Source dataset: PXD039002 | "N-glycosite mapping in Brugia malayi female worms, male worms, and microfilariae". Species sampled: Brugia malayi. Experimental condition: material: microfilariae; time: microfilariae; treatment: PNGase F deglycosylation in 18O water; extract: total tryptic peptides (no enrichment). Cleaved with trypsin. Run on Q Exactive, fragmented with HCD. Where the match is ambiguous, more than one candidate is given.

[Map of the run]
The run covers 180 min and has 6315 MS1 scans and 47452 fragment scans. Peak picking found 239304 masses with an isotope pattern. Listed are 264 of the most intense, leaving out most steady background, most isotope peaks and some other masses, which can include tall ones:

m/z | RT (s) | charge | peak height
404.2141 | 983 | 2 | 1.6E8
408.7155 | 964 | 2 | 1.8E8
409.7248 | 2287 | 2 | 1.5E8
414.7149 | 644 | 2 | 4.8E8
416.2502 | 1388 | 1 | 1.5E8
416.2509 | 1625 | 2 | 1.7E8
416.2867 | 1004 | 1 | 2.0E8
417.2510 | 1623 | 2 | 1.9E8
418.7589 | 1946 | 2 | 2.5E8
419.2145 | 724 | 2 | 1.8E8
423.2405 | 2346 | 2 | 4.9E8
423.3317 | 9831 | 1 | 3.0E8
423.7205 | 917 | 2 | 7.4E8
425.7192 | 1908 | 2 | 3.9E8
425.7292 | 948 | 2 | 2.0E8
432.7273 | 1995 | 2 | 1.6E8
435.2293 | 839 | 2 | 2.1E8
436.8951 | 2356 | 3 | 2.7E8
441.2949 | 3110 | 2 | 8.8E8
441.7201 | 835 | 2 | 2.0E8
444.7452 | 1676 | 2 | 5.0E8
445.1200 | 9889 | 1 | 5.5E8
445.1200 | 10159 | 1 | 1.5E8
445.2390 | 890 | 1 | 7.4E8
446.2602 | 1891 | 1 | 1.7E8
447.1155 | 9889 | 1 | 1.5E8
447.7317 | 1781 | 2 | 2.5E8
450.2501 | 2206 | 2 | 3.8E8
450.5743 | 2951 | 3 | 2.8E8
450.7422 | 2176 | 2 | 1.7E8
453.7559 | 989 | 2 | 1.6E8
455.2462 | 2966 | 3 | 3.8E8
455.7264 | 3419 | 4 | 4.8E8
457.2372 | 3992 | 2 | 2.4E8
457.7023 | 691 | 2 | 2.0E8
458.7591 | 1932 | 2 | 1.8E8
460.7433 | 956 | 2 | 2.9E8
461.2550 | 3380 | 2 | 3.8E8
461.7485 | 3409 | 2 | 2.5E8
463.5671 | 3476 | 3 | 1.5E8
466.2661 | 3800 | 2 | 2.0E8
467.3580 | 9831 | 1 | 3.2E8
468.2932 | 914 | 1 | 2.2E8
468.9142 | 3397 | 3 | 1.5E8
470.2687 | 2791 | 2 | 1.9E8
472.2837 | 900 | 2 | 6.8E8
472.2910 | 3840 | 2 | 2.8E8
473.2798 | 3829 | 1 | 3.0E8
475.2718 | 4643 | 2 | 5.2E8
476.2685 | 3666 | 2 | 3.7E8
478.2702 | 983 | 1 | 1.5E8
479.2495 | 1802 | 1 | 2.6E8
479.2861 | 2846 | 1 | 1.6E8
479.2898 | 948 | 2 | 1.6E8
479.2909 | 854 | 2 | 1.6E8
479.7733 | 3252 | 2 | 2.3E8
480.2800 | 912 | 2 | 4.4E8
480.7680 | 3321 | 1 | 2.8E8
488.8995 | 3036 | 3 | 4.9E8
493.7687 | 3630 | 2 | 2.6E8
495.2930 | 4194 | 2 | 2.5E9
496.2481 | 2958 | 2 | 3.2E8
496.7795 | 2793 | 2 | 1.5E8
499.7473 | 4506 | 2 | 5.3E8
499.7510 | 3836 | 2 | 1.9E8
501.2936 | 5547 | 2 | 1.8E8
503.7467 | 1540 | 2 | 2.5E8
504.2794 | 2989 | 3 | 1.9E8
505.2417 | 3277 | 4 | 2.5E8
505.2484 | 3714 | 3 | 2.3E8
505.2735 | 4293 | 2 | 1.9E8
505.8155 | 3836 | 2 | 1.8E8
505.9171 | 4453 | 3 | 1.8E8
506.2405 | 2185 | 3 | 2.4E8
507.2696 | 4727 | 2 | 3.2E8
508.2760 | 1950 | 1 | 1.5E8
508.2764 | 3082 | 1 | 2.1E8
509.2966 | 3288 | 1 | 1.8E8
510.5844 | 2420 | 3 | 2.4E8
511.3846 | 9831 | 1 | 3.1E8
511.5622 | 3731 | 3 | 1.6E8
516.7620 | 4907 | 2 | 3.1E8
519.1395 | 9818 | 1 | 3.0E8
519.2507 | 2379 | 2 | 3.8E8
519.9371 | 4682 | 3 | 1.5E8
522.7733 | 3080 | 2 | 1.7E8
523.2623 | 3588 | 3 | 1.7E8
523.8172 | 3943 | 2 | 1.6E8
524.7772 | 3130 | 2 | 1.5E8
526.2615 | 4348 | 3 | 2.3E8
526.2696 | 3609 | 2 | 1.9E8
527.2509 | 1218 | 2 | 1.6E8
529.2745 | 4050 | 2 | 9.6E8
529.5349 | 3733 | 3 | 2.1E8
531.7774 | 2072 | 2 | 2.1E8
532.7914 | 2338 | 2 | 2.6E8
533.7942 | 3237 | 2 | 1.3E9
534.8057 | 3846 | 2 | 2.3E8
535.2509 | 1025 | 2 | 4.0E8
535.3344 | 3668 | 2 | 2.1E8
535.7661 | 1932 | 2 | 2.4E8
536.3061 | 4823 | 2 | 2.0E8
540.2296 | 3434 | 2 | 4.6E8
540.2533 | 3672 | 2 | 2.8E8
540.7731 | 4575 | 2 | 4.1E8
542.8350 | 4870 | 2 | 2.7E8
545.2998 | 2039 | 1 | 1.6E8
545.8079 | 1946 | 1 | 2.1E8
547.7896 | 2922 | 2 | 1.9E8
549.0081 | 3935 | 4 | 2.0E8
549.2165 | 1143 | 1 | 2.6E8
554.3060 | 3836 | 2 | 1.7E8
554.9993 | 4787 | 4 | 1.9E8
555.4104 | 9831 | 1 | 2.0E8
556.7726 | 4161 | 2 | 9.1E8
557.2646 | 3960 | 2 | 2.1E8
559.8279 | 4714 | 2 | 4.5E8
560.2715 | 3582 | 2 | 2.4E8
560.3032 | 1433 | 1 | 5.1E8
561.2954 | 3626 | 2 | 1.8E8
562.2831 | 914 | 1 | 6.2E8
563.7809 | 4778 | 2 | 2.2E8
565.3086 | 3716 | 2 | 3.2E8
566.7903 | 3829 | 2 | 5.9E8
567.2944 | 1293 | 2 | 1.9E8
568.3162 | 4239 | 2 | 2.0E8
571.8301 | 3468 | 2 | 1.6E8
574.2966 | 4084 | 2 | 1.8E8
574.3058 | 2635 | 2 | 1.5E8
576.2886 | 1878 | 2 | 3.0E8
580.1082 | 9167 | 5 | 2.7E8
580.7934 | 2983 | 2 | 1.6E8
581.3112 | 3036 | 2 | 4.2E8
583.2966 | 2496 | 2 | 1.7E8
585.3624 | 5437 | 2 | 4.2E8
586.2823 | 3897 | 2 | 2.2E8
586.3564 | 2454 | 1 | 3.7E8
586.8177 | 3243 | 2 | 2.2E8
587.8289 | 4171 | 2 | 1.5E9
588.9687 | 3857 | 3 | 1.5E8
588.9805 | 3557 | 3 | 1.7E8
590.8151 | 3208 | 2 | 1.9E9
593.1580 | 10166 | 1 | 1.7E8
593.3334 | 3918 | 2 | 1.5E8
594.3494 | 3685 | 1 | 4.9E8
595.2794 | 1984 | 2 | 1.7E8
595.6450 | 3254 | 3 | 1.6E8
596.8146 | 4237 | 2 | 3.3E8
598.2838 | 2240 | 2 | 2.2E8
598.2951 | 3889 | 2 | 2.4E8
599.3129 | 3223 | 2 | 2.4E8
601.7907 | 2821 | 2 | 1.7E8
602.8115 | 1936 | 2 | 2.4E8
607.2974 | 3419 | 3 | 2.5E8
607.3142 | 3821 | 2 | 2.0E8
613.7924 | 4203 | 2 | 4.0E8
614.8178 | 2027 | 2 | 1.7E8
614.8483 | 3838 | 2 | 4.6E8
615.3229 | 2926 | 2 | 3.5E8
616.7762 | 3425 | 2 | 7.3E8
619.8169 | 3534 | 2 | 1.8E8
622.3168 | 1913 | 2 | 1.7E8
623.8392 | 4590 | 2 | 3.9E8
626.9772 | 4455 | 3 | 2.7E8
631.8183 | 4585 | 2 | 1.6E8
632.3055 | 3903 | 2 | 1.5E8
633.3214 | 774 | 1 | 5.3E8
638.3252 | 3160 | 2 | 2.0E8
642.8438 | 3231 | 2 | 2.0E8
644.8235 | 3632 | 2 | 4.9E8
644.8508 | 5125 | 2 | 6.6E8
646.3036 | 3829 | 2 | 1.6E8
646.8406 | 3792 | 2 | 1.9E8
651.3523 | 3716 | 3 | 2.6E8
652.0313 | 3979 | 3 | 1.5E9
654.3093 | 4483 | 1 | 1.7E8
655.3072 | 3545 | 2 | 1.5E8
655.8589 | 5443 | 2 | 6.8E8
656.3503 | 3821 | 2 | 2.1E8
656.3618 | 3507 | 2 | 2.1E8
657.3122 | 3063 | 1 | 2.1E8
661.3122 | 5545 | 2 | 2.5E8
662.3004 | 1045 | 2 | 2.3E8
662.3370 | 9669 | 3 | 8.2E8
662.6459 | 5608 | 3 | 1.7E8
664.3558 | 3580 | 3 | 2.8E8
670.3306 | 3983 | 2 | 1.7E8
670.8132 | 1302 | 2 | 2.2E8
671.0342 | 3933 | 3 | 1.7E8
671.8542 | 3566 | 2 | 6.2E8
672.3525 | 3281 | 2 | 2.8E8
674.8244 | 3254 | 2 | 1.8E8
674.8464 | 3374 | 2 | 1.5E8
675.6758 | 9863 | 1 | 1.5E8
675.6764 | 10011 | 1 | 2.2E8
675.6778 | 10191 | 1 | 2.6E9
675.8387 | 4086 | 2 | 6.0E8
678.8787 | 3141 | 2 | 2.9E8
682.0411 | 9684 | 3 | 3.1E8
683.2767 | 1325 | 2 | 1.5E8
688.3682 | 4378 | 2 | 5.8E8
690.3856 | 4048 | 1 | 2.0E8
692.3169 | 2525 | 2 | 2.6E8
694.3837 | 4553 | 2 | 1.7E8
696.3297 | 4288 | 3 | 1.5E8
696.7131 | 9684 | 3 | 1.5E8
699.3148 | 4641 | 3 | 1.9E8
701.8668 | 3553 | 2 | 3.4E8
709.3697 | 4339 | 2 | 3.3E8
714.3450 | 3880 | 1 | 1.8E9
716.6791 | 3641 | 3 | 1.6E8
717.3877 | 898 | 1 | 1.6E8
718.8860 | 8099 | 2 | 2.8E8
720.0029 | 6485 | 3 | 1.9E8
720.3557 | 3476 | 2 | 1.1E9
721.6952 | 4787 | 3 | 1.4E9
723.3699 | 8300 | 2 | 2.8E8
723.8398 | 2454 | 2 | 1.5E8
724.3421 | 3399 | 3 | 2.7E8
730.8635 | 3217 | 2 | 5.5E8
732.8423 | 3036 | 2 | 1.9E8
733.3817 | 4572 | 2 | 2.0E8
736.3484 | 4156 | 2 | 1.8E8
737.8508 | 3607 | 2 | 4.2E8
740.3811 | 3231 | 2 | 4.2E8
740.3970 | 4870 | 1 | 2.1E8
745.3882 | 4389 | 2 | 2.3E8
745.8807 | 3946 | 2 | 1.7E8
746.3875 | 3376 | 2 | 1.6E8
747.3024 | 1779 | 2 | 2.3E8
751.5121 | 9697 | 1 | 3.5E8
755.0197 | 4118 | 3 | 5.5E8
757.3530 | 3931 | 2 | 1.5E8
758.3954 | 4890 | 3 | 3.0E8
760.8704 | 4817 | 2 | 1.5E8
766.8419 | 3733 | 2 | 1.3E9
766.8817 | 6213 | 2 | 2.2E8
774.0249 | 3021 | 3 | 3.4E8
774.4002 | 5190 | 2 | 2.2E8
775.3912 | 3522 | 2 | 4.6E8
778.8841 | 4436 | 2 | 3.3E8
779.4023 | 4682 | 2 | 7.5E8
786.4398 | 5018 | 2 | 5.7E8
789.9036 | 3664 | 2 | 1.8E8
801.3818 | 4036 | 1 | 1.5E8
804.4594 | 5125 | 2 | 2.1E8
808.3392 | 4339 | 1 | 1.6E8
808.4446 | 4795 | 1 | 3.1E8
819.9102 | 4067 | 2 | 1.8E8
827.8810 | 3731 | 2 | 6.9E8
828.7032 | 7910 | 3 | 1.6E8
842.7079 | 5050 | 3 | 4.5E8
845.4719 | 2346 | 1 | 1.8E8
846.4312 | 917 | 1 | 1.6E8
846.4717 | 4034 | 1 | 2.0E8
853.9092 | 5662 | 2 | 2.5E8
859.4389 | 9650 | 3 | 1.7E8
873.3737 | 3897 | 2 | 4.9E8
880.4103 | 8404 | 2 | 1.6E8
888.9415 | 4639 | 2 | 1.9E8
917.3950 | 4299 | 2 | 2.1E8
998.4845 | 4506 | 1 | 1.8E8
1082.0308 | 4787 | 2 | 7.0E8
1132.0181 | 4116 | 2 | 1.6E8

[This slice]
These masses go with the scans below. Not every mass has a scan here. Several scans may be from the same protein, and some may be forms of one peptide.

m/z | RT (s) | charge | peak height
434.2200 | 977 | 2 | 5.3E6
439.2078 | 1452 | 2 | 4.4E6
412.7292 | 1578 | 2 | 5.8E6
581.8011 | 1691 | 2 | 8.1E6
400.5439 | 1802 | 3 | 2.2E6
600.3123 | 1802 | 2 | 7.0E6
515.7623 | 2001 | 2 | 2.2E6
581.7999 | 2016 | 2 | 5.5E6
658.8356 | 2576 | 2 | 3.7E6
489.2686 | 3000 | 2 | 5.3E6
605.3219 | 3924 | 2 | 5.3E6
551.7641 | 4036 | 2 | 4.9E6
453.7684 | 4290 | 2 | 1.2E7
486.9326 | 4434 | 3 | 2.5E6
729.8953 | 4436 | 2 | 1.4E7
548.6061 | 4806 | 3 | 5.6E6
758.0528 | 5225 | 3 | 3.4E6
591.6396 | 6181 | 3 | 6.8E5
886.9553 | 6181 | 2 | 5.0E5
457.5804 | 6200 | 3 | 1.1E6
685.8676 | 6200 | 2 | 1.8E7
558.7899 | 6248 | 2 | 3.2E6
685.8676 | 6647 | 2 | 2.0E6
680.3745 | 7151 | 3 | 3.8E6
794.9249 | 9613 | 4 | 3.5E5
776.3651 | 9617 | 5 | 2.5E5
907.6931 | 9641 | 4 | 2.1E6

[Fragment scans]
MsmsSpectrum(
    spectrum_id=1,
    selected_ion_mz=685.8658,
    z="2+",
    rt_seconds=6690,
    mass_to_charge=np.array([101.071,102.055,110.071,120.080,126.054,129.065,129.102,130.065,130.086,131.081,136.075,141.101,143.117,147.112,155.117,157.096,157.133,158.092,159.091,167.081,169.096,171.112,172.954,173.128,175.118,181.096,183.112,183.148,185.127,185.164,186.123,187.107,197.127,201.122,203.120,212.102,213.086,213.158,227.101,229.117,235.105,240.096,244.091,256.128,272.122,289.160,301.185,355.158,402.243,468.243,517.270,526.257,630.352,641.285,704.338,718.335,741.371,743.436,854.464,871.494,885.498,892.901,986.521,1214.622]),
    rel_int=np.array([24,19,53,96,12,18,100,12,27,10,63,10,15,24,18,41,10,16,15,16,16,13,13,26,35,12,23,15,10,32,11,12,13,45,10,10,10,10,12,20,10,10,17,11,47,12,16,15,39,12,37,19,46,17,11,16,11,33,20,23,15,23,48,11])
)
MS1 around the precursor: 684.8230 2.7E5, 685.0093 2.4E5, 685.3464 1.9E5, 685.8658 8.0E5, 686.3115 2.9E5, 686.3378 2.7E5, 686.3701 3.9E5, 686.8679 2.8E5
Fragment assignments: 101.071 imm. Q, 129.102 a2, 157.096 b2, 158.092 y1-NH3, 175.118 y1, 272.122 b3, 289.160 y2, 402.243 y3, 517.270 y4, 630.352 y5, 741.371 b7, 743.436 y6, 854.464 b8, 871.494 y7, 986.521 y8, 1214.622 y10
Top candidate: GVDLDQLLDLNR, near certain, 99%
Source protein: 40S ribosomal protein S15 (bma-rps-15, A0A0J9Y5J8)

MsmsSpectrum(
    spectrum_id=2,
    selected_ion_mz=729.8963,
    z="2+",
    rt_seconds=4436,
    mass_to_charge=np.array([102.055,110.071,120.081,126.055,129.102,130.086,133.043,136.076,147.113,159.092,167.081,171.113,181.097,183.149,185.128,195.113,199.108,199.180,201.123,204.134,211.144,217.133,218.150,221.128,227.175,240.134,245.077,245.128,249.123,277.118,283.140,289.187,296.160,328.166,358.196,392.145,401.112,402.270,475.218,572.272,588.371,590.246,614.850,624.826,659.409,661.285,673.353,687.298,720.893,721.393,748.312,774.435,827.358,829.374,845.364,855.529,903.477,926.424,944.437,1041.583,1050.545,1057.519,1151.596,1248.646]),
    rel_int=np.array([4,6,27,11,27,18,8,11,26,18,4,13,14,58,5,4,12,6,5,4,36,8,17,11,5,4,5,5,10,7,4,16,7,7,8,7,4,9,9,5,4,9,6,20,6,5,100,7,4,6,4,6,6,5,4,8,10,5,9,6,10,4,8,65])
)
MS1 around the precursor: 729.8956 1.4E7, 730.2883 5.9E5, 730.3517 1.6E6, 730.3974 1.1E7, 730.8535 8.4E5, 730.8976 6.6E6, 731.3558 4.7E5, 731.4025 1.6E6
Fragment assignments: 102.055 imm. E, 120.081 imm. F, 129.102 y1-H2O, 130.086 y1-NH3, 147.113 y1, 171.113 int(PT-CO), 181.097 int(PT-H2O), 183.149 a2, 185.128 int(IA), 195.113 int(PP), 199.108 int(PT), 201.123 y2-NH3, 211.144 b2, 218.150 y2, 221.128 int(TF-CO), 245.077 int(ED), 249.123 int(TF), 277.118 int(FE), 289.187 y3, 296.160 int(PPT), 392.145 int(FED), 402.270 y4, 475.218 int(PTFE), 572.272 int(PPTFE), 588.371 y6, 590.246 int(PTFED), 624.826 y12++, 659.409 y7, 661.285 int(PTFEDA), 673.353 y13++, 687.298 int(PPTFED), 720.893 parent-H2O++, 721.393 parent-H2O++ isotope, 774.435 y8, 903.477 y9, 1050.545 y10, 1057.519 b10, 1151.596 y11, 1248.646 y12
Top candidate: LPPTFEDASVIAAK, near certain, 99%
Source protein: ATP synthase subunit gamma (Bm13860, A0A1I9GD19)

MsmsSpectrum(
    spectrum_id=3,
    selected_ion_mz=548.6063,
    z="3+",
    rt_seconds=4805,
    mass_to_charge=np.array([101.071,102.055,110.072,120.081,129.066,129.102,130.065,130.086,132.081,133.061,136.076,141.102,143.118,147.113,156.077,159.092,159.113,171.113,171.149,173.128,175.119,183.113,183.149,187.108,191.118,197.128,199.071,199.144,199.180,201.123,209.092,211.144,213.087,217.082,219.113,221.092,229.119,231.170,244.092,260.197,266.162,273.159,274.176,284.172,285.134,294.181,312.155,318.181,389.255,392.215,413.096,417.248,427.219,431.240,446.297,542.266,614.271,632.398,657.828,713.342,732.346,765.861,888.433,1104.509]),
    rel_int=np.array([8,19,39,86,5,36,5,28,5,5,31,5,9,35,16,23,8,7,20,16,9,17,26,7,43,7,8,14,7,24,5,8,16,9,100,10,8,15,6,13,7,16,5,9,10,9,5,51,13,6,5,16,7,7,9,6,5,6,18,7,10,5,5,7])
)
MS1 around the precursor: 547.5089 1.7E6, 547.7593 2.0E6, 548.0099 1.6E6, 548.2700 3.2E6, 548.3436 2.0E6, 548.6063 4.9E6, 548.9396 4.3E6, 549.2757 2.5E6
Fragment assignments: 102.055 imm. E, 110.072 imm. H, 120.081 imm. F, 129.102 y1-H2O, 130.086 y1-NH3, 147.113 y1, 159.092 imm. W, 173.128 a2, 183.113 b2-H2O, 201.123 b2, 266.162 y2-H2O, 284.172 y2, 312.155 b3-H2O, 427.219 b4, 431.240 y3, 657.828 y11++, 713.342 y12-H2O++, 732.346 y5, 765.861 y13++, 888.433 y7, 1104.509 y9
Top candidate: LSEPLTDGVWDFHK, near certain, 99%
Source protein: BMA-ODR-4 (bma-odr-4, A0A0K0JRD9)

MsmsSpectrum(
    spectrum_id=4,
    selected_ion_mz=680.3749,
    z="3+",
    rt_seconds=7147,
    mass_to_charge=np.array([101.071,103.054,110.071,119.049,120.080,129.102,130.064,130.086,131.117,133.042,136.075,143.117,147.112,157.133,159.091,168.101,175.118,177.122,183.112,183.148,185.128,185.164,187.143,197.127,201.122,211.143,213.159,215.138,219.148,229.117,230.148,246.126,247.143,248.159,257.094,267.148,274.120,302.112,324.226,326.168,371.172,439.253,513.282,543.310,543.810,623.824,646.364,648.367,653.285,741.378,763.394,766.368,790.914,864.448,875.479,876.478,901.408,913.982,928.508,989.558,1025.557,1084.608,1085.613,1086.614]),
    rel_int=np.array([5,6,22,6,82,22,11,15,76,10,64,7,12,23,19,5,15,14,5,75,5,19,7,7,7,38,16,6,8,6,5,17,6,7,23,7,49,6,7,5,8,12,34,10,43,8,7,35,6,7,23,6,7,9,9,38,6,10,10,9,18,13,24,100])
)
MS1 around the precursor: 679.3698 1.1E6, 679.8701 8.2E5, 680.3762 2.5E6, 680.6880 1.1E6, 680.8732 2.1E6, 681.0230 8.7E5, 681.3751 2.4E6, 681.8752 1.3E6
Fragment assignments: 110.071 imm. H, 120.080 imm. F, 129.102 y1-H2O, 130.086 y1-NH3, 147.112 y1, 185.164 a2, 213.159 b2, 230.148 y2-H2O, 248.159 y2, 326.168 int(PID), 543.310 y5-H2O, 741.378 y14++, 790.914 y15++, 864.448 y16++, 875.479 y8, 913.982 y17++
Top candidate: IVVFVGSPIDHLNSAELTK, very likely, 90%
Source protein: 26S proteasome non-ATPase regulatory subunit 4 (bma-rpn-10, A0A0K0J2P8)

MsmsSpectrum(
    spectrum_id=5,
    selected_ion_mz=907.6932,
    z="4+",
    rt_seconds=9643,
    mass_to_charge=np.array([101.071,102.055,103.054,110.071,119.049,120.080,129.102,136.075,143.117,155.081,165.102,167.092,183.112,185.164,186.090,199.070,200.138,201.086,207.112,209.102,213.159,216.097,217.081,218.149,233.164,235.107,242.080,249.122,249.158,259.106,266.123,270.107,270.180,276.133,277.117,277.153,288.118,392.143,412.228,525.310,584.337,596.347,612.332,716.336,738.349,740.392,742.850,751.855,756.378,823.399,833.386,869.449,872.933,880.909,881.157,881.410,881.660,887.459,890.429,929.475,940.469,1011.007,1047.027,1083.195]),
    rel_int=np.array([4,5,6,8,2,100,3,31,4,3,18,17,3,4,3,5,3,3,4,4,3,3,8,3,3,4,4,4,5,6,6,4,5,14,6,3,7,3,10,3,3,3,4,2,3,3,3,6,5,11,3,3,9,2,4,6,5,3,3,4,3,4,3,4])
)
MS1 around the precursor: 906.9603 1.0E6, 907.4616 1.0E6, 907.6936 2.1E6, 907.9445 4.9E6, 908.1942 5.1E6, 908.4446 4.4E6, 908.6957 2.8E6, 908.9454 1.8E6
Fragment assignments: no ion series assigned
Top candidate: no reliable match

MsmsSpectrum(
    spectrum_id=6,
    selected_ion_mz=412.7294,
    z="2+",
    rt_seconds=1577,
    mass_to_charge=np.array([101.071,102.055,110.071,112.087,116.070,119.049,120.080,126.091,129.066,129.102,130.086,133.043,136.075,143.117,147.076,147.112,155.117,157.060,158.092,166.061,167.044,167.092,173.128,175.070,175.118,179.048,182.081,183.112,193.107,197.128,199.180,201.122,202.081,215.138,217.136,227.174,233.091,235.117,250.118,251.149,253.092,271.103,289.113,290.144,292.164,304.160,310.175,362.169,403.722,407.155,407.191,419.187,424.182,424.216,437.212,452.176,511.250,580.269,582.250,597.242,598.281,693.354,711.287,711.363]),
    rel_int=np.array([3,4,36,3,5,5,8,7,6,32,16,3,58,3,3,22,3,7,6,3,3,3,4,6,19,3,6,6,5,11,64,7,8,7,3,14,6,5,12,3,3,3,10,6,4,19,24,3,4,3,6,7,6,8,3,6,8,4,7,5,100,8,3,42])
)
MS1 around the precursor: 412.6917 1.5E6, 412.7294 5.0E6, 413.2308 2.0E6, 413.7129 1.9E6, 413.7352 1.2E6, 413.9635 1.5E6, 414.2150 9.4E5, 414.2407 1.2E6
Fragment assignments: 129.102 y1-H2O, 130.086 y1-NH3, 136.075 imm. Y, 147.076 int(SS-CO), 147.112 y1, 157.060 int(SS-H2O), 173.128 int(LS-CO), 175.070 int(SS), 183.112 int(LS-H2O), 199.180 a2, 201.122 int(LS), 202.081 int(SN), 227.174 b2, 271.103 int(SSN-H2O), 289.113 int(SSN), 292.164 y2-H2O, 310.175 y2, 403.722 parent-H2O++, 407.191 y3-NH3, 424.216 y3, 452.176 int(SSNY), 511.250 y4, 580.269 y5-H2O, 598.281 y5, 693.354 y6-H2O, 711.363 y6
Top candidate: ILSSNYK, near certain, 99%
Source protein: ATP synthase subunit gamma (Bm13860, A0A1I9GD19)

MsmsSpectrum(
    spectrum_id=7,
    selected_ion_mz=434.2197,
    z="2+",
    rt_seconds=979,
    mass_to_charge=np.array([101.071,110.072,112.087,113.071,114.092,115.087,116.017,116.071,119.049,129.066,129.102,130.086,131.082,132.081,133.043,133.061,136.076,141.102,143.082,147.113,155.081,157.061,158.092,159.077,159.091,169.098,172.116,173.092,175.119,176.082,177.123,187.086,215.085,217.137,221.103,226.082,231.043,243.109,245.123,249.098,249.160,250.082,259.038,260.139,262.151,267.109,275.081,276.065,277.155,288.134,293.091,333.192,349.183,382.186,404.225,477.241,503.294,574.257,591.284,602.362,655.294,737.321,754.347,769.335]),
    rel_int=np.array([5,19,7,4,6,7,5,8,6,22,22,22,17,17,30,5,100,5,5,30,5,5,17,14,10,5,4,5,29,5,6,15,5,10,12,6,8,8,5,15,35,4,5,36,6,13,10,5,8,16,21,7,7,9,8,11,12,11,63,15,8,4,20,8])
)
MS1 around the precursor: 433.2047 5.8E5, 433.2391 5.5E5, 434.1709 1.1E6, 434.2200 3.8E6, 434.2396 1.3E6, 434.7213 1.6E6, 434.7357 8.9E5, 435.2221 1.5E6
Fragment assignments: 101.071 imm. Q, 112.087 imm. R-NH3, 136.076 imm. Y, 158.092 y1-NH3, 175.119 y1, 245.123 y2-NH3, 249.160 a2, 262.151 y2, 277.155 b2, 349.183 y3, 477.241 y4, 574.257 y5-NH3, 591.284 y5, 737.321 y6-NH3, 754.347 y6
Top candidate: LYNQSSR, near certain, 99%
Source protein: CDP-diacylglycerol--inositol 3-phosphatidyltransferase (bma-pisy-1, A0A0I9R3D3)

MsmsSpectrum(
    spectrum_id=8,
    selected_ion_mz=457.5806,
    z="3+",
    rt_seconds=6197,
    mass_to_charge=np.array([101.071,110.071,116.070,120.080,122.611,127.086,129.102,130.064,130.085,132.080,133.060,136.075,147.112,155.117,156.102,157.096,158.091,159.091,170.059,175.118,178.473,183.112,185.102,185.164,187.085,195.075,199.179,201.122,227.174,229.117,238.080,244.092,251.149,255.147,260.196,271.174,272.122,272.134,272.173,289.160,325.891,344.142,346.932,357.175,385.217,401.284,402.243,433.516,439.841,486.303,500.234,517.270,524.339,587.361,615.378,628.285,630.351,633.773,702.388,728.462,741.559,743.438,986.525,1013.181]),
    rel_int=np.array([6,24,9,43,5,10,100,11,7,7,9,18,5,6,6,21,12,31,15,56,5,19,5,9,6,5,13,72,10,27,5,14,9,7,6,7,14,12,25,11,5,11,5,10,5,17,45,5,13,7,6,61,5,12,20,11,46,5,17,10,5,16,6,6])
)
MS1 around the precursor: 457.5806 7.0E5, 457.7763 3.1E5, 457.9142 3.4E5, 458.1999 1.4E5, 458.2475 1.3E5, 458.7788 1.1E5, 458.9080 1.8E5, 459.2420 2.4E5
The same neutral mass as scan 1, at another charge, but 8 min earlier. Shared peaks include that scan's b3, y1, y2, y3, y4, y5, y6 and y8.
Fragment assignments: 101.071 imm. Q, 129.102 a2, 157.096 b2, 158.091 y1-NH3, 175.118 y1, 199.179 int(LL-CO), 201.122 int(DL-CO), 227.174 int(LL), 229.117 int(DL), 244.092 int(DQ), 272.122 b3, 272.134 y2-NH3, 289.160 y2, 344.142 int(DLD), 357.175 int(LDQ), 385.217 y3-NH3, 402.243 y3, 500.234 b5, 517.270 y4, 628.285 b6, 630.351 y5, 743.438 y6, 986.525 y8
Top candidate: GVDLDQLLDLNR, near certain, 99%
Source protein: 40S ribosomal protein S15 (bma-rps-15, A0A0J9Y5J8)

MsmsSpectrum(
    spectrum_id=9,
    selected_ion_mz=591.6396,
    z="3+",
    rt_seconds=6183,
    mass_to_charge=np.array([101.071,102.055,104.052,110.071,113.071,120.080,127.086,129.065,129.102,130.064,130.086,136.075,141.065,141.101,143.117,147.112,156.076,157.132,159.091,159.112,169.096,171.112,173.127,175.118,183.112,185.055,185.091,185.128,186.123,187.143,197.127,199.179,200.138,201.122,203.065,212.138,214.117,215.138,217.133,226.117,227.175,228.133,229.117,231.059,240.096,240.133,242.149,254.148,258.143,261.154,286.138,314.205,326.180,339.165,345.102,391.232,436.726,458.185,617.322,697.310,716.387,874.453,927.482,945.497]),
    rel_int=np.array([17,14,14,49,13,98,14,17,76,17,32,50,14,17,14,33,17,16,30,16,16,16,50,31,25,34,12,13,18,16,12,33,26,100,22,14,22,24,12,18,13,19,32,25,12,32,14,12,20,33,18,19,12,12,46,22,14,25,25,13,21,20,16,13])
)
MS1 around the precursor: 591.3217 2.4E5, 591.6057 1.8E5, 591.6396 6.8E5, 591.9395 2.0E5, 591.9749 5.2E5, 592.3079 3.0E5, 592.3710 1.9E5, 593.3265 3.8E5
Fragment assignments: 101.071 imm. Q, 102.055 imm. E, 129.102 y1-H2O, 130.086 y1-NH3, 147.112 y1, 203.065 a2, 231.059 b2, 261.154 y2, 345.102 b3, 458.185 b4, 617.322 y5, 716.387 y6, 874.453 y8, 927.482 y9-H2O, 945.497 y9
Top candidate: DDNLIASVAGTVEQVNK, near certain, 99%
Source protein: BMA-EXOS-2, isoform b (bma-exos-2, A0A0K0IZ29)

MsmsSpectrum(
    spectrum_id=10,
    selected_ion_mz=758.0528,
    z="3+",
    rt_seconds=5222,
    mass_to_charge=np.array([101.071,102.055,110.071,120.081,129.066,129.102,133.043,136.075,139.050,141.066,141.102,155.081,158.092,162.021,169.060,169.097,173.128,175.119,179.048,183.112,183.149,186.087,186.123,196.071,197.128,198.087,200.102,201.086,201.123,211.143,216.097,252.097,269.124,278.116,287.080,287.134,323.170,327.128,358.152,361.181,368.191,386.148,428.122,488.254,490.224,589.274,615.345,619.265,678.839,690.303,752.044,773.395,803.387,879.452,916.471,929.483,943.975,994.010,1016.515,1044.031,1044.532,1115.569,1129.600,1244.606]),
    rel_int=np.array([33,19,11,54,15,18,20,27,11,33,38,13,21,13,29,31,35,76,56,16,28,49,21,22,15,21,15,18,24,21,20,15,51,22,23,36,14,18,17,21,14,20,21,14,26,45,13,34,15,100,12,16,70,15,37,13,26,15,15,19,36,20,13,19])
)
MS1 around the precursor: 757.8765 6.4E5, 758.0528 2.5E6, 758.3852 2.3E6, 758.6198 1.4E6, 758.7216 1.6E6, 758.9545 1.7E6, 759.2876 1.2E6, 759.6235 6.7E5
Fragment assignments: 101.071 imm. Q, 102.055 imm. E, 158.092 a2, 169.060 b2-NH3, 173.128 int(TV-CO), 175.119 y1, 183.112 int(TV-H2O), 186.087 b2, 198.087 int(NT-H2O), 200.102 int(AQ), 201.086 int(EA), 201.123 int(TV), 216.097 int(NT), 269.124 b3-H2O, 287.134 b3, 361.181 y3, 368.191 b4-H2O, 490.224 y4, 619.265 y5, 678.839 b12++, 690.303 y6, 752.044 parent-H2O+++, 803.387 y7, 879.452 y15++, 916.471 y8, 943.975 y16++, 1044.031 y18++, 1044.532 y9, 1115.569 y10, 1244.606 y11
Top candidate: ANTVESQLK[+57.0215]EAQLLAEEADR, likely, 70%
Source protein: a variant or close relative of BMA-LEV-11, isoform e (Bma-lev-11, A0A0J9YBS9), if the peptide is right

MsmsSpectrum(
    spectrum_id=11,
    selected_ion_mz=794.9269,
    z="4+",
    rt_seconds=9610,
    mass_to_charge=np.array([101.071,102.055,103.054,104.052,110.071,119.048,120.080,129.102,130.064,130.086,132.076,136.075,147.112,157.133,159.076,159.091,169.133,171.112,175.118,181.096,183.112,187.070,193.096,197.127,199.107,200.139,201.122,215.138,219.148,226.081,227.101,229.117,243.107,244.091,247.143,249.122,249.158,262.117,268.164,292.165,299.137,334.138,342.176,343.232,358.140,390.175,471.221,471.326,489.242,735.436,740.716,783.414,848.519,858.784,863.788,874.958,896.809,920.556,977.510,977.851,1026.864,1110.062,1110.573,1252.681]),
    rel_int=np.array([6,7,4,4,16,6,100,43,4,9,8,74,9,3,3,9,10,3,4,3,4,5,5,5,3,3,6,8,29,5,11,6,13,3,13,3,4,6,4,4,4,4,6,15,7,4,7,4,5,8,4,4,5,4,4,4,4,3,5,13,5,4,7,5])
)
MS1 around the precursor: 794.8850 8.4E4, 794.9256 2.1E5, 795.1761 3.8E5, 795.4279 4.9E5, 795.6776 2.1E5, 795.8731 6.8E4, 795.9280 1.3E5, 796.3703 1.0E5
Fragment assignments: 101.071 imm. Q, 102.055 imm. E, 104.052 imm. M, 120.080 imm. F, 129.102 y1-H2O, 130.086 y1-NH3, 136.075 imm. Y, 147.112 y1, 159.076 int(GE-CO), 169.133 int(PV-CO), 171.112 int(IG), 187.070 int(GE), 197.127 int(PV), 199.107 int(PE-CO), 201.122 int(VE-CO), 215.138 int(IT), 219.148 a2, 227.101 int(PE), 229.117 int(VE), 243.107 int(NQ), 247.143 b2, 262.117 int(FN), 292.165 int(YK), 334.138 int(GEF), 342.176 int(NQV), 343.232 y3, 358.140 int(PEM), 390.175 int(FNQ), 471.221 int(PEMI), 471.326 y4, 489.242 b4, 735.436 y6, 848.519 y7, 863.788 y22+++, 874.958 y15++, 896.809 y23+++, 977.510 y25+++, 977.851 y25+++ isotope, 1110.062 y19++, 1110.573 y19++ isotope, 1252.681 y11
Top candidate: VFNQVEIKPEMIGYYLGEFAITYKPVK, very likely, 90%
Source protein: 40S ribosomal protein S15 (bma-rps-15, A0A0J9Y5J8)

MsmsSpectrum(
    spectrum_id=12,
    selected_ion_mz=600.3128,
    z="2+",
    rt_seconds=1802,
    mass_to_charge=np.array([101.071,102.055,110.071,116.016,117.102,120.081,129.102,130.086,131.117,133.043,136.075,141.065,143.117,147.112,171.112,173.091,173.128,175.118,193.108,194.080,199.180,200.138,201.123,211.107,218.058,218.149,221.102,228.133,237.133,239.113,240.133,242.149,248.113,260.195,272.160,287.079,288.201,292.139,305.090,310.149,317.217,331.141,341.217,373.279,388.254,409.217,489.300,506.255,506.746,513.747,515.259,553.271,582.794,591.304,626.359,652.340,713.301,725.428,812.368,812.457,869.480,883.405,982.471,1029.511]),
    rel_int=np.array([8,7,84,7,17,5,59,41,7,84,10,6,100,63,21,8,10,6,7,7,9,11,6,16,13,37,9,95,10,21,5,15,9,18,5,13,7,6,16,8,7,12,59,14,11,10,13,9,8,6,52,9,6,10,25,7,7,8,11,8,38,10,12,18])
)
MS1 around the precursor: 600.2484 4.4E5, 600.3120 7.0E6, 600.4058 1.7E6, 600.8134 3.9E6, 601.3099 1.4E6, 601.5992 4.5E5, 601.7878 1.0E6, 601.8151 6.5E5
Fragment assignments: 110.071 imm. H, 129.102 y1-H2O, 130.086 y1-NH3, 133.043 imm. C(cam), 143.117 a2, 147.112 y1, 171.112 b2, 173.091 int(TA), 200.138 y2-H2O, 201.123 y2-NH3, 218.058 int(C[+57.0215]G), 218.149 y2, 221.102 int(HT-H2O), 237.133 int(VH), 239.113 int(HT), 242.149 int(AVA), 272.160 int(TAV), 287.079 int(C[+57.0215]GS-H2O), 292.139 int(HTA-H2O), 305.090 int(C[+57.0215]GS), 310.149 int(HTA), 317.217 y3, 331.141 b3, 388.254 y4, 409.217 int(VHTA), 489.300 y5, 506.255 y10-H2O++, 506.746 y10-NH3++, 515.259 y10++, 591.304 parent-H2O++, 626.359 y6, 725.428 y7, 812.368 b8, 812.457 y8, 869.480 y9, 883.405 b9, 982.471 b10, 1029.511 y10
Top candidate: GLC[+57.0215]GSVHTAVAK, near certain, 99%
Source protein: ATP synthase subunit gamma (Bm13860, A0A1I9GD19)

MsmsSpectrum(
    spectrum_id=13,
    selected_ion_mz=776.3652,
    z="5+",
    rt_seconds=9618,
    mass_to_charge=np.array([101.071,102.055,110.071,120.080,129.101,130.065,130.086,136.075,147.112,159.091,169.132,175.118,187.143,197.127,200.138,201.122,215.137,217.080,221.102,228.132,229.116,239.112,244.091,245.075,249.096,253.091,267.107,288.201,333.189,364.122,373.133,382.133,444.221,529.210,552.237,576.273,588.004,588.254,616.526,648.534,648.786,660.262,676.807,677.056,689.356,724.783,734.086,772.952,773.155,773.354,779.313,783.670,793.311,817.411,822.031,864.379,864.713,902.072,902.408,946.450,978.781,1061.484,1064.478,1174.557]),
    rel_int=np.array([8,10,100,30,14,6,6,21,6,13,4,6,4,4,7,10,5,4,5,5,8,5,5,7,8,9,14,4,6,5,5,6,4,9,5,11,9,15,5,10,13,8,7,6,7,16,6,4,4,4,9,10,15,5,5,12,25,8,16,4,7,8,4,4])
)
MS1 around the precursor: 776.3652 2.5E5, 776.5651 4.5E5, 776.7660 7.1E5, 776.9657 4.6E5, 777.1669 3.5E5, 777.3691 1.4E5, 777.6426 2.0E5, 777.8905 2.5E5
Fragment assignments: 101.071 imm. Q, 102.055 imm. E, 110.071 imm. H, 129.101 y1-H2O, 130.086 y1-NH3, 147.112 y1, 159.091 imm. W, 201.122 int(VE-CO), 217.080 int(DE-CO), 229.116 int(VE), 239.112 a2, 244.091 int(EN), 245.075 int(DE), 249.096 b2-H2O, 253.091 int(HD), 267.107 b2, 333.189 y2, 364.122 int(EHD-H2O), 373.133 int(EEN), 382.133 int(EHD), 444.221 y3-NH3, 529.210 b12+++, 576.273 y4, 660.262 b10++, 689.356 y5, 724.783 b11++, 772.952 parent-NH3^5, 773.155 parent-NH3^5 isotope, 773.354 parent-NH3^5 2nd isotope, 783.670 b19+++, 793.311 b12++, 817.411 y6, 864.379 b21+++, 864.713 b21+++ isotope, 902.072 b22+++, 902.408 b22+++ isotope, 946.450 y7, 1061.484 y8, 1174.557 y9
Top candidate: HEEEHREENEEHIVAVEHDIELIDEQIDQWK, very likely, 90%
Source protein: MGC20398 protein, putative (Bma-sel-13, A0A4E9F561)

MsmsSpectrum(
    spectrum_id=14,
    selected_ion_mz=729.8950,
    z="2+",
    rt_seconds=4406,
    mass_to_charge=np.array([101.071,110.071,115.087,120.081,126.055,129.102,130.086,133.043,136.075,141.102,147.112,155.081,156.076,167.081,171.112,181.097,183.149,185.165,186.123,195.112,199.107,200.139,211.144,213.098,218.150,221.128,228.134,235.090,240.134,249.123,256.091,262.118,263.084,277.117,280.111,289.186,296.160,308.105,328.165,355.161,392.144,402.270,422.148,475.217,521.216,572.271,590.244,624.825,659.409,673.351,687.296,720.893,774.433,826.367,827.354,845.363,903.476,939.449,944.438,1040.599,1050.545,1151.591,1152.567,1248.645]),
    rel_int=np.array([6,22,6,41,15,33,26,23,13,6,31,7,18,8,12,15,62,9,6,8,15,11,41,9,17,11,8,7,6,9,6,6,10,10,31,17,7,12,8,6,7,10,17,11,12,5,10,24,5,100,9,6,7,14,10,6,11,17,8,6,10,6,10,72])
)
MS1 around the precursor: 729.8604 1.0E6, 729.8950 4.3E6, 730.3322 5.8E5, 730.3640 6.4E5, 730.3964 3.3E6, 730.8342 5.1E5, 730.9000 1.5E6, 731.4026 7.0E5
The same precursor as scan 2. Shared peaks include that scan's y7, y8, y9, y10, y11, y12, y12++ and y13++.
Fragment assignments: 120.081 imm. F, 129.102 y1-H2O, 130.086 y1-NH3, 147.112 y1, 171.112 int(PT-CO), 181.097 int(PT-H2O), 183.149 a2, 195.112 int(PP), 199.107 int(PT), 200.139 y2-H2O, 211.144 b2, 218.150 y2, 221.128 int(TF-CO), 249.123 int(TF), 277.117 int(FE), 289.186 y3, 296.160 int(PPT), 392.144 int(FED), 402.270 y4, 475.217 int(PTFE), 572.271 int(PPTFE), 590.244 int(PTFED), 624.825 y12++, 659.409 y7, 673.351 y13++, 687.296 int(PPTFED), 720.893 parent-H2O++, 774.433 y8, 903.476 y9, 1050.545 y10, 1151.591 y11, 1248.645 y12
Top candidate: LPPTFEDASVIAAK, near certain, 99%
Source protein: ATP synthase subunit gamma (Bm13860, A0A1I9GD19)

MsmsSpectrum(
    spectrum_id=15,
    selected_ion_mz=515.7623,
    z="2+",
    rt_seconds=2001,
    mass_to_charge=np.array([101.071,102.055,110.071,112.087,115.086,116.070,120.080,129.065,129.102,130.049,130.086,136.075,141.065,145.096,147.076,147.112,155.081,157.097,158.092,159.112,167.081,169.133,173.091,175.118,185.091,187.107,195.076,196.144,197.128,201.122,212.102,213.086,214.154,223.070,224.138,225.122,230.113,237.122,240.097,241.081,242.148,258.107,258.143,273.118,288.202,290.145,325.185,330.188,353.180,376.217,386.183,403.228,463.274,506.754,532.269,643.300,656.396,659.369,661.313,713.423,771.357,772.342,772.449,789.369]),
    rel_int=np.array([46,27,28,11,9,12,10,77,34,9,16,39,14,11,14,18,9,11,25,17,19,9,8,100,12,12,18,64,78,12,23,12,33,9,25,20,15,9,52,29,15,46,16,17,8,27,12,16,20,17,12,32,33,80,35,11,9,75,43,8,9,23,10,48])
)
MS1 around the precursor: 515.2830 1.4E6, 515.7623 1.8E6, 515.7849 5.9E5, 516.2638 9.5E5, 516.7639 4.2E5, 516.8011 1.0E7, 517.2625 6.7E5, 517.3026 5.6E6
Fragment assignments: 101.071 a1, 102.055 imm. E, 112.087 imm. R-NH3, 158.092 y1-NH3, 175.118 y1, 214.154 a2, 224.138 b2-H2O, 225.122 b2-NH3, 242.148 b2, 273.118 y2-NH3, 290.145 y2, 353.180 b3-NH3, 386.183 y6-H2O++, 403.228 y3, 506.754 parent-H2O++, 532.269 y4, 643.300 y5-H2O, 661.313 y5, 771.357 y6-H2O, 772.342 y6-NH3, 789.369 y6
Top candidate: QLQEELDR, near certain, 99%
Source protein: a variant or close relative of BMA-LEV-11, isoform e (Bma-lev-11, A0A0J9YBS9)

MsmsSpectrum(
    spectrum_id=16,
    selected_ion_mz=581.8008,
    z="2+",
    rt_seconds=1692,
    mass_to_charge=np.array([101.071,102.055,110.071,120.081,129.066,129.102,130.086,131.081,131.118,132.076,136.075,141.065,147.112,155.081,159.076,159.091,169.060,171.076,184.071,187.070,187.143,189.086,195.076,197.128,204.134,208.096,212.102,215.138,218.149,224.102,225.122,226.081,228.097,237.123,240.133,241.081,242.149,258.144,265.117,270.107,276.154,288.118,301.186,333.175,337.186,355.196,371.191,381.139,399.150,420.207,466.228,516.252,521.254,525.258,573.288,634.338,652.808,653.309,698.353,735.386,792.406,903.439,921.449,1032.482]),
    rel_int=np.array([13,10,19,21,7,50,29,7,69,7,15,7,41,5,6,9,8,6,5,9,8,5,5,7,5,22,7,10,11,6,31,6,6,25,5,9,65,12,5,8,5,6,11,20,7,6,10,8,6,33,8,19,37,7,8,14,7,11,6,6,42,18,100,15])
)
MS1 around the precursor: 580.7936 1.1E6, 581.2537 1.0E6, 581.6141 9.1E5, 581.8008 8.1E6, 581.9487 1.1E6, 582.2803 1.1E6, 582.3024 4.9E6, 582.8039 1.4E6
Fragment assignments: 101.071 imm. Q, 102.055 imm. E, 129.102 y1-H2O, 130.086 y1-NH3, 131.081 int(GT-CO), 141.065 int(GT-H2O), 147.112 y1, 159.076 int(GT), 169.060 int(EG-H2O), 171.076 int(TS-H2O), 187.070 int(EG), 187.143 int(TI-CO), 189.086 int(TS), 197.128 int(TI-H2O), 215.138 int(TI), 225.122 b2-NH3, 242.149 b2, 258.144 y2-H2O, 270.107 int(EGT-H2O), 276.154 y2, 288.118 int(EGT), 333.175 y3, 371.191 b3, 420.207 y4, 516.252 y10-H2O++, 521.254 y5, 525.258 y10++, 573.288 parent-NH3++, 634.338 y6, 735.386 y7, 792.406 y8, 903.439 y9-H2O, 921.449 y9, 1032.482 y10-NH3
Top candidate: LQEGTITSGEK, near certain, 99%
Source protein: ATP synthase subunit gamma (Bm13860, A0A1I9GD19)

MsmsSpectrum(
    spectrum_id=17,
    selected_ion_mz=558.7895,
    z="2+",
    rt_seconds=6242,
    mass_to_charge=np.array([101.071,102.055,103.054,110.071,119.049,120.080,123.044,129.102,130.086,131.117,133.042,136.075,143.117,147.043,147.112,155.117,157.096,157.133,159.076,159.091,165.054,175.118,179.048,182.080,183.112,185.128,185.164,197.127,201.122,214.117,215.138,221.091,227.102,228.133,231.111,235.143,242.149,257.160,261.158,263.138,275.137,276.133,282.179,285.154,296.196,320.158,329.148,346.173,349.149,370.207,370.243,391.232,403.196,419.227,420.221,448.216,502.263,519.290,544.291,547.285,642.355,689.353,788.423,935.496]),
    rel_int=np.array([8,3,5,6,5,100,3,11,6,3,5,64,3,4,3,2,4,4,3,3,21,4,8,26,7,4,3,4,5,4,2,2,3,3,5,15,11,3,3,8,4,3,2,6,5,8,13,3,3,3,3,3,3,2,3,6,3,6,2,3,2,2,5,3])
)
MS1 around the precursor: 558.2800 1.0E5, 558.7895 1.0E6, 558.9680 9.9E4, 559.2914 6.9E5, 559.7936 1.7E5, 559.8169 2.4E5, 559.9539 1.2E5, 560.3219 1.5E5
Fragment assignments: 101.071 imm. Q, 120.080 imm. F, 129.102 int(GV-CO), 136.075 imm. Y, 157.096 int(GV), 157.133 int(AL-CO), 182.080 y1, 185.128 int(AL), 214.117 int(GVG), 221.091 int(YG), 228.133 int(VGA), 235.143 a2, 242.149 int(LQ), 263.138 b2, 276.133 int(QF), 285.154 int(GVGA), 320.158 b3, 329.148 y2, 370.207 int(GALQ), 391.232 a4, 419.227 b4, 519.290 a6, 547.285 b6, 642.355 b7-H2O, 788.423 b8, 935.496 b9
Top candidate: VYGVGALQFY, near certain, 99%
Source protein: ATP synthase subunit gamma (Bm13860, A0A1I9GD19)

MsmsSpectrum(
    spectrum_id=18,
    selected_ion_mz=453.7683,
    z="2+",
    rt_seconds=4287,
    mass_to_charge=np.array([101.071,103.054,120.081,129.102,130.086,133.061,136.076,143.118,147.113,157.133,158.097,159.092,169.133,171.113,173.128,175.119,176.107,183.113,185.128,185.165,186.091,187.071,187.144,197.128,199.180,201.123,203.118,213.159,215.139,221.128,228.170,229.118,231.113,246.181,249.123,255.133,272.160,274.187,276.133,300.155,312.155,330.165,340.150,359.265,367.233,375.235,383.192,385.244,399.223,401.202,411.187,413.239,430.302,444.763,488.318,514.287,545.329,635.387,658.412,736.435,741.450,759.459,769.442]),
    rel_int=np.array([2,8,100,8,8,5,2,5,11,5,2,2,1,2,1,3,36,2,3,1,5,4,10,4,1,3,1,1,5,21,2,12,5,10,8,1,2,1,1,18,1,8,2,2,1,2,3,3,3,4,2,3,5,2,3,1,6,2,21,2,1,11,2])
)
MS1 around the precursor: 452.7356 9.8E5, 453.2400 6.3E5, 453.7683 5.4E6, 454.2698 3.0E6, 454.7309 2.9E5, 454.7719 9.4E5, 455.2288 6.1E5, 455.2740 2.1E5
Fragment assignments: 120.081 imm. F, 129.102 y1-H2O, 130.086 y1-NH3, 147.113 y1, 157.133 int(AI-CO), 185.128 int(AI), 185.165 int(IV-CO), 187.071 int(DA), 187.144 int(TL-CO), 197.128 int(TL-H2O), 201.123 int(LD-CO), 213.159 int(IV), 215.139 int(TL), 221.128 a2, 228.170 y2-H2O, 229.118 int(LD), 231.113 b2-H2O, 246.181 y2, 249.123 b2, 300.155 int(LDA), 312.155 int(TLD-H2O), 330.165 int(TLD), 359.265 y3, 399.223 int(DAIV), 401.202 int(TLDA), 413.239 int(LDAI), 430.302 y4, 444.763 parent-H2O++, 545.329 y5, 658.412 y6, 741.450 y7-H2O, 759.459 y7
Top candidate: FTLDAIVK, near certain, 99%
Source protein: ATP synthase subunit gamma (Bm13860, A0A1I9GD19)

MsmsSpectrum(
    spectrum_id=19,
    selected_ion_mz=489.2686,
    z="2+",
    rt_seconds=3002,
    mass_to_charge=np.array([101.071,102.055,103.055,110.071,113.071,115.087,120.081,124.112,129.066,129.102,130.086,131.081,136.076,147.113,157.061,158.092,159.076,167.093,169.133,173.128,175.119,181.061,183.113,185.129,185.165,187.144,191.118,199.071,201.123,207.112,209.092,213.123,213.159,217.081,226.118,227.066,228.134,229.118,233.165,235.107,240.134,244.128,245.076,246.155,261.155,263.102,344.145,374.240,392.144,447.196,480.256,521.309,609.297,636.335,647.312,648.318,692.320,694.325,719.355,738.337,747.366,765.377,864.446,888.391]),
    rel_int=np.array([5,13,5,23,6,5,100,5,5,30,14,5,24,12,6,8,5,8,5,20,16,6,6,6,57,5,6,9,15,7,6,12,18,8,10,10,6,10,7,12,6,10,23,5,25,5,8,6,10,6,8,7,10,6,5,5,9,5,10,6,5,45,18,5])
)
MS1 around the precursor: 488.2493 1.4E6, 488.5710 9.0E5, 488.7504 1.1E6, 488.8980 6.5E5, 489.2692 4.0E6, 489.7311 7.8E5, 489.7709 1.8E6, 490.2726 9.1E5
Fragment assignments: 102.055 imm. E, 120.081 imm. F, 129.102 y1-H2O, 130.086 y1-NH3, 147.113 y1, 185.165 a2, 201.123 int(VE-CO), 213.159 b2, 217.081 int(ED-CO), 227.066 int(ED-H2O), 228.134 int(IN), 229.118 int(VE), 235.107 int(DF-CO), 244.128 y2-NH3, 245.076 int(ED), 261.155 y2, 263.102 int(DF), 344.145 int(VED), 374.240 y3, 392.144 int(EDF), 521.309 y4, 636.335 y5, 747.366 y6-H2O, 765.377 y6, 864.446 y7
Top candidate: IVEDFINK, near certain, 99%
Source protein: Bm7898 (Bm7898, A0A0H5SD62)

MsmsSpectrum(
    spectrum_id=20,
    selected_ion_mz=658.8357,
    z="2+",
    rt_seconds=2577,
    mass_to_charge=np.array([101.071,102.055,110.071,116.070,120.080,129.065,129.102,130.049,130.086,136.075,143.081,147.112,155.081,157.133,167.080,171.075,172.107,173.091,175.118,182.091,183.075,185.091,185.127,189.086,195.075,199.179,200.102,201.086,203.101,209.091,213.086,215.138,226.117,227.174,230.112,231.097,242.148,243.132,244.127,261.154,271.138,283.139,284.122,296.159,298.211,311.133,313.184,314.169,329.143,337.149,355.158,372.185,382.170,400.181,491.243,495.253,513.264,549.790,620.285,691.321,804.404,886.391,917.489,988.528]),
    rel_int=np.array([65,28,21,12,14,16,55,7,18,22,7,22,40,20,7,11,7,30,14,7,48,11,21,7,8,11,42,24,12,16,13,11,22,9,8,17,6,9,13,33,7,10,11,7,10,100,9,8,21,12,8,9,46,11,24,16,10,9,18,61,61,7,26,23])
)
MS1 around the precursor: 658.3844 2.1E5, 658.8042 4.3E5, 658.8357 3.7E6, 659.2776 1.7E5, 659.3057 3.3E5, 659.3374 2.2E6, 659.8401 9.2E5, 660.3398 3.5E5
Fragment assignments: 101.071 imm. Q, 102.055 a1, 129.102 y1-H2O, 130.086 y1-NH3, 147.112 y1, 157.133 int(AL-CO), 172.107 int(AQ-CO), 173.091 a2, 183.075 b2-H2O, 185.127 int(AL), 199.179 int(LL-CO), 200.102 int(AQ), 201.086 b2, 203.101 int(ET-CO), 213.086 int(ET-H2O), 227.174 int(LL), 231.097 int(ET), 244.127 y2-NH3, 261.154 y2, 271.138 int(AQA), 296.159 int(LAE-H2O), 298.211 int(ALL), 311.133 b3-H2O, 313.184 int(QAL), 314.169 int(LAE), 329.143 b3, 372.185 y3-H2O, 382.170 b4-H2O, 400.181 b4, 491.243 y4, 495.253 b5-H2O, 513.264 b5, 549.790 y10-H2O++, 620.285 y5, 691.321 y6, 804.404 y7, 917.489 y8, 988.528 y9
Top candidate: EAQALLAETENK, near certain, 99%
Source protein: BMA-LEV-11, isoform e (Bma-lev-11, A0A0J9YBS9)

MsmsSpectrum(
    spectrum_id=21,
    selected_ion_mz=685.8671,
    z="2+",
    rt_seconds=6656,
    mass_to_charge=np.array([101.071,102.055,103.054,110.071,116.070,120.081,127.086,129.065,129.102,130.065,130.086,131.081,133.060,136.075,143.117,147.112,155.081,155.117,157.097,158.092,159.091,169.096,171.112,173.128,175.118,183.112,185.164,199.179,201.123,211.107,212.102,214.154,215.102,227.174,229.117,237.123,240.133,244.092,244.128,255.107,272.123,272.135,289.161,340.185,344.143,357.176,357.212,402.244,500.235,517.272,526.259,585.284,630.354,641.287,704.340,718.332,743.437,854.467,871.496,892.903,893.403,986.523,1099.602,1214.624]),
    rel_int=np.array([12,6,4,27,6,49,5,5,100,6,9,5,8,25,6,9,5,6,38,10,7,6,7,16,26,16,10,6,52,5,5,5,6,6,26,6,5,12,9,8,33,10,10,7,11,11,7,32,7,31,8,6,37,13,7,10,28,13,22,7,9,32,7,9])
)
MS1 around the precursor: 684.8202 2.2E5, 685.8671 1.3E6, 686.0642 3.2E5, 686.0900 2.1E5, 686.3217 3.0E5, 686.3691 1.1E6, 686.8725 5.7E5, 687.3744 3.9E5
The same neutral mass as scan 8, at another charge, but 8 min later. The peaks in common include that scan's b5, y1, y2, y3, y4, y5, y6 and y8.
Fragment assignments: 101.071 imm. Q, 129.102 a2, 157.097 b2, 158.092 y1-NH3, 175.118 y1, 199.179 int(LL-CO), 201.123 int(DL-CO), 215.102 int(VD), 227.174 int(LL), 229.117 int(DL), 244.092 int(DQ), 244.128 a3, 272.123 b3, 272.135 y2-NH3, 289.161 y2, 344.143 int(DLD), 357.176 int(LDQ), 402.244 y3, 500.235 b5, 517.272 y4, 630.354 y5, 743.437 y6, 871.496 y7, 986.523 y8, 1099.602 y9, 1214.624 y10
Top candidate: GVDLDQLLDLNR, near certain, 99%
Source protein: 40S ribosomal protein S15 (bma-rps-15, A0A0J9Y5J8)

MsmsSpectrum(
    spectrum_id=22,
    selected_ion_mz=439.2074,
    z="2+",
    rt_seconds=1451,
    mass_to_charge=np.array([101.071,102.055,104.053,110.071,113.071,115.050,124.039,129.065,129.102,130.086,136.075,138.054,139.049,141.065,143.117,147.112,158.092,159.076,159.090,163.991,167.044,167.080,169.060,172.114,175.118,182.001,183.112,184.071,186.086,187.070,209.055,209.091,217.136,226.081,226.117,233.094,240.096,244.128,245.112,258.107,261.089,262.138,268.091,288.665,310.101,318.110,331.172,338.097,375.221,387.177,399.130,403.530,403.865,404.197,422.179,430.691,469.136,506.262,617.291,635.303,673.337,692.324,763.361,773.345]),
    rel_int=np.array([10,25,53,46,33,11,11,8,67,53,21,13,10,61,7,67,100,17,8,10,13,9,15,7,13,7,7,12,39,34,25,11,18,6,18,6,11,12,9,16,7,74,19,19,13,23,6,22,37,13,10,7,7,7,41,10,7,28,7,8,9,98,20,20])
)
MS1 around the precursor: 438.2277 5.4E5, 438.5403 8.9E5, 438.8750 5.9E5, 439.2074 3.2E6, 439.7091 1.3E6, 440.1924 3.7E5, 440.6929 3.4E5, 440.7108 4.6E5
Fragment assignments: 101.071 int(AG-CO), 102.055 imm. E, 104.053 imm. M, 129.065 int(AG), 129.102 y1-H2O, 130.086 y1-NH3, 147.112 y1, 158.092 a2, 159.076 int(GE-CO), 169.060 b2-NH3, 186.086 b2, 187.070 int(GE), 226.081 b3-NH3, 233.094 int(EM-CO), 240.096 int(AGE-H2O), 244.128 y2-H2O, 245.112 y2-NH3, 258.107 int(AGE), 261.089 int(EM), 262.138 y2, 318.110 int(GEM), 375.221 y3, 430.691 parent-NH3++, 506.262 y4, 617.291 y5-H2O, 635.303 y5, 692.324 y6, 763.361 y7
Top candidate: NAGEMIDK, near certain, 99%
Source protein: ATP synthase subunit gamma (Bm13860, A0A1I9GD19)

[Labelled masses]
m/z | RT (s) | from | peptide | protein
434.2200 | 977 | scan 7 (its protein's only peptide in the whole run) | LYNQSSR | bma-pisy-1 (rests on one peptide)
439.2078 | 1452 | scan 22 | NAGEMIDK | ATP synthase subunit gamma (A0A1I9GD19)
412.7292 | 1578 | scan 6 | ILSSNYK | ATP synthase subunit gamma (A0A1I9GD19)
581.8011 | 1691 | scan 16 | LQEGTITSGEK | ATP synthase subunit gamma (A0A1I9GD19)
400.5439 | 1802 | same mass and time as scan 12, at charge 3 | GLC[+57.0215]GSVHTAVAK | ATP synthase subunit gamma (A0A1I9GD19)
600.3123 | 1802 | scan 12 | GLC[+57.0215]GSVHTAVAK | ATP synthase subunit gamma (A0A1I9GD19)
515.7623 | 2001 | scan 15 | QLQEELDR | a variant or close relative of Bma-lev-11
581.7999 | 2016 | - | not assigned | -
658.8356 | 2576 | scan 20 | EAQALLAETENK | Bma-lev-11
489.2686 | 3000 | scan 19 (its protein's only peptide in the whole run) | IVEDFINK | Bm7898 (A0A0H5SD62) (rests on one peptide)
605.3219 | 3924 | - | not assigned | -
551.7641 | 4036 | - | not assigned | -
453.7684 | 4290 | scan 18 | FTLDAIVK | ATP synthase subunit gamma (A0A1I9GD19)
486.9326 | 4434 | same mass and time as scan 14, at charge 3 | LPPTFEDASVIAAK | ATP synthase subunit gamma (A0A1I9GD19)
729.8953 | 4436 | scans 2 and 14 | LPPTFEDASVIAAK | ATP synthase subunit gamma (A0A1I9GD19)
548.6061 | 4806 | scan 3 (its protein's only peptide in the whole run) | LSEPLTDGVWDFHK | bma-odr-4 (rests on one peptide)
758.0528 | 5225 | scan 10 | ANTVESQLK[+57.0215]EAQLLAEEADR (uncertain) | a variant or close relative of Bma-lev-11, if the peptide is right
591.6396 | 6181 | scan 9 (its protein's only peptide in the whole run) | DDNLIASVAGTVEQVNK | bma-exos-2 (rests on one peptide)
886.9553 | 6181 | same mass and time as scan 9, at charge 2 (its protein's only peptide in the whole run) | DDNLIASVAGTVEQVNK | bma-exos-2 (rests on one peptide)
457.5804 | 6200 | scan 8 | GVDLDQLLDLNR | bma-rps-15
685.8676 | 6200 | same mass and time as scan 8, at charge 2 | GVDLDQLLDLNR | bma-rps-15
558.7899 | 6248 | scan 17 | VYGVGALQFY | ATP synthase subunit gamma (A0A1I9GD19)
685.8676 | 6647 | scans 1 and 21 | GVDLDQLLDLNR | bma-rps-15
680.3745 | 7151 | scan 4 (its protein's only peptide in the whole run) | IVVFVGSPIDHLNSAELTK | bma-rpn-10 (rests on one peptide)
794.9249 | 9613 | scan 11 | VFNQVEIKPEMIGYYLGEFAITYKPVK | bma-rps-15
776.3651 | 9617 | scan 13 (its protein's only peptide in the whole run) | HEEEHREENEEHIVAVEHDIELIDEQIDQWK | Bma-sel-13 (rests on one peptide)
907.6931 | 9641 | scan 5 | not assigned | -

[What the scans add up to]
- Scans 1, 8, 11 and 21: 2 peptides of 40S ribosomal protein S15 (bma-rps-15, A0A0J9Y5J8). These scans cover residues 25-36 and 107-133 of its 151 residues.
- Scans 2, 6, 12, 14, 16, 17, 18 and 22: 7 peptides of ATP synthase subunit gamma (Bm13860, A0A1I9GD19). These scans cover residues 69-78, 90-100, 113-124, 170-190, 215-222 and 274-281 of its 308 residues.
- Scans 15 and 20: 2 peptides of BMA-LEV-11, isoform e (Bma-lev-11, A0A0J9YBS9) or of its close relatives. Scan 10 may belong here too.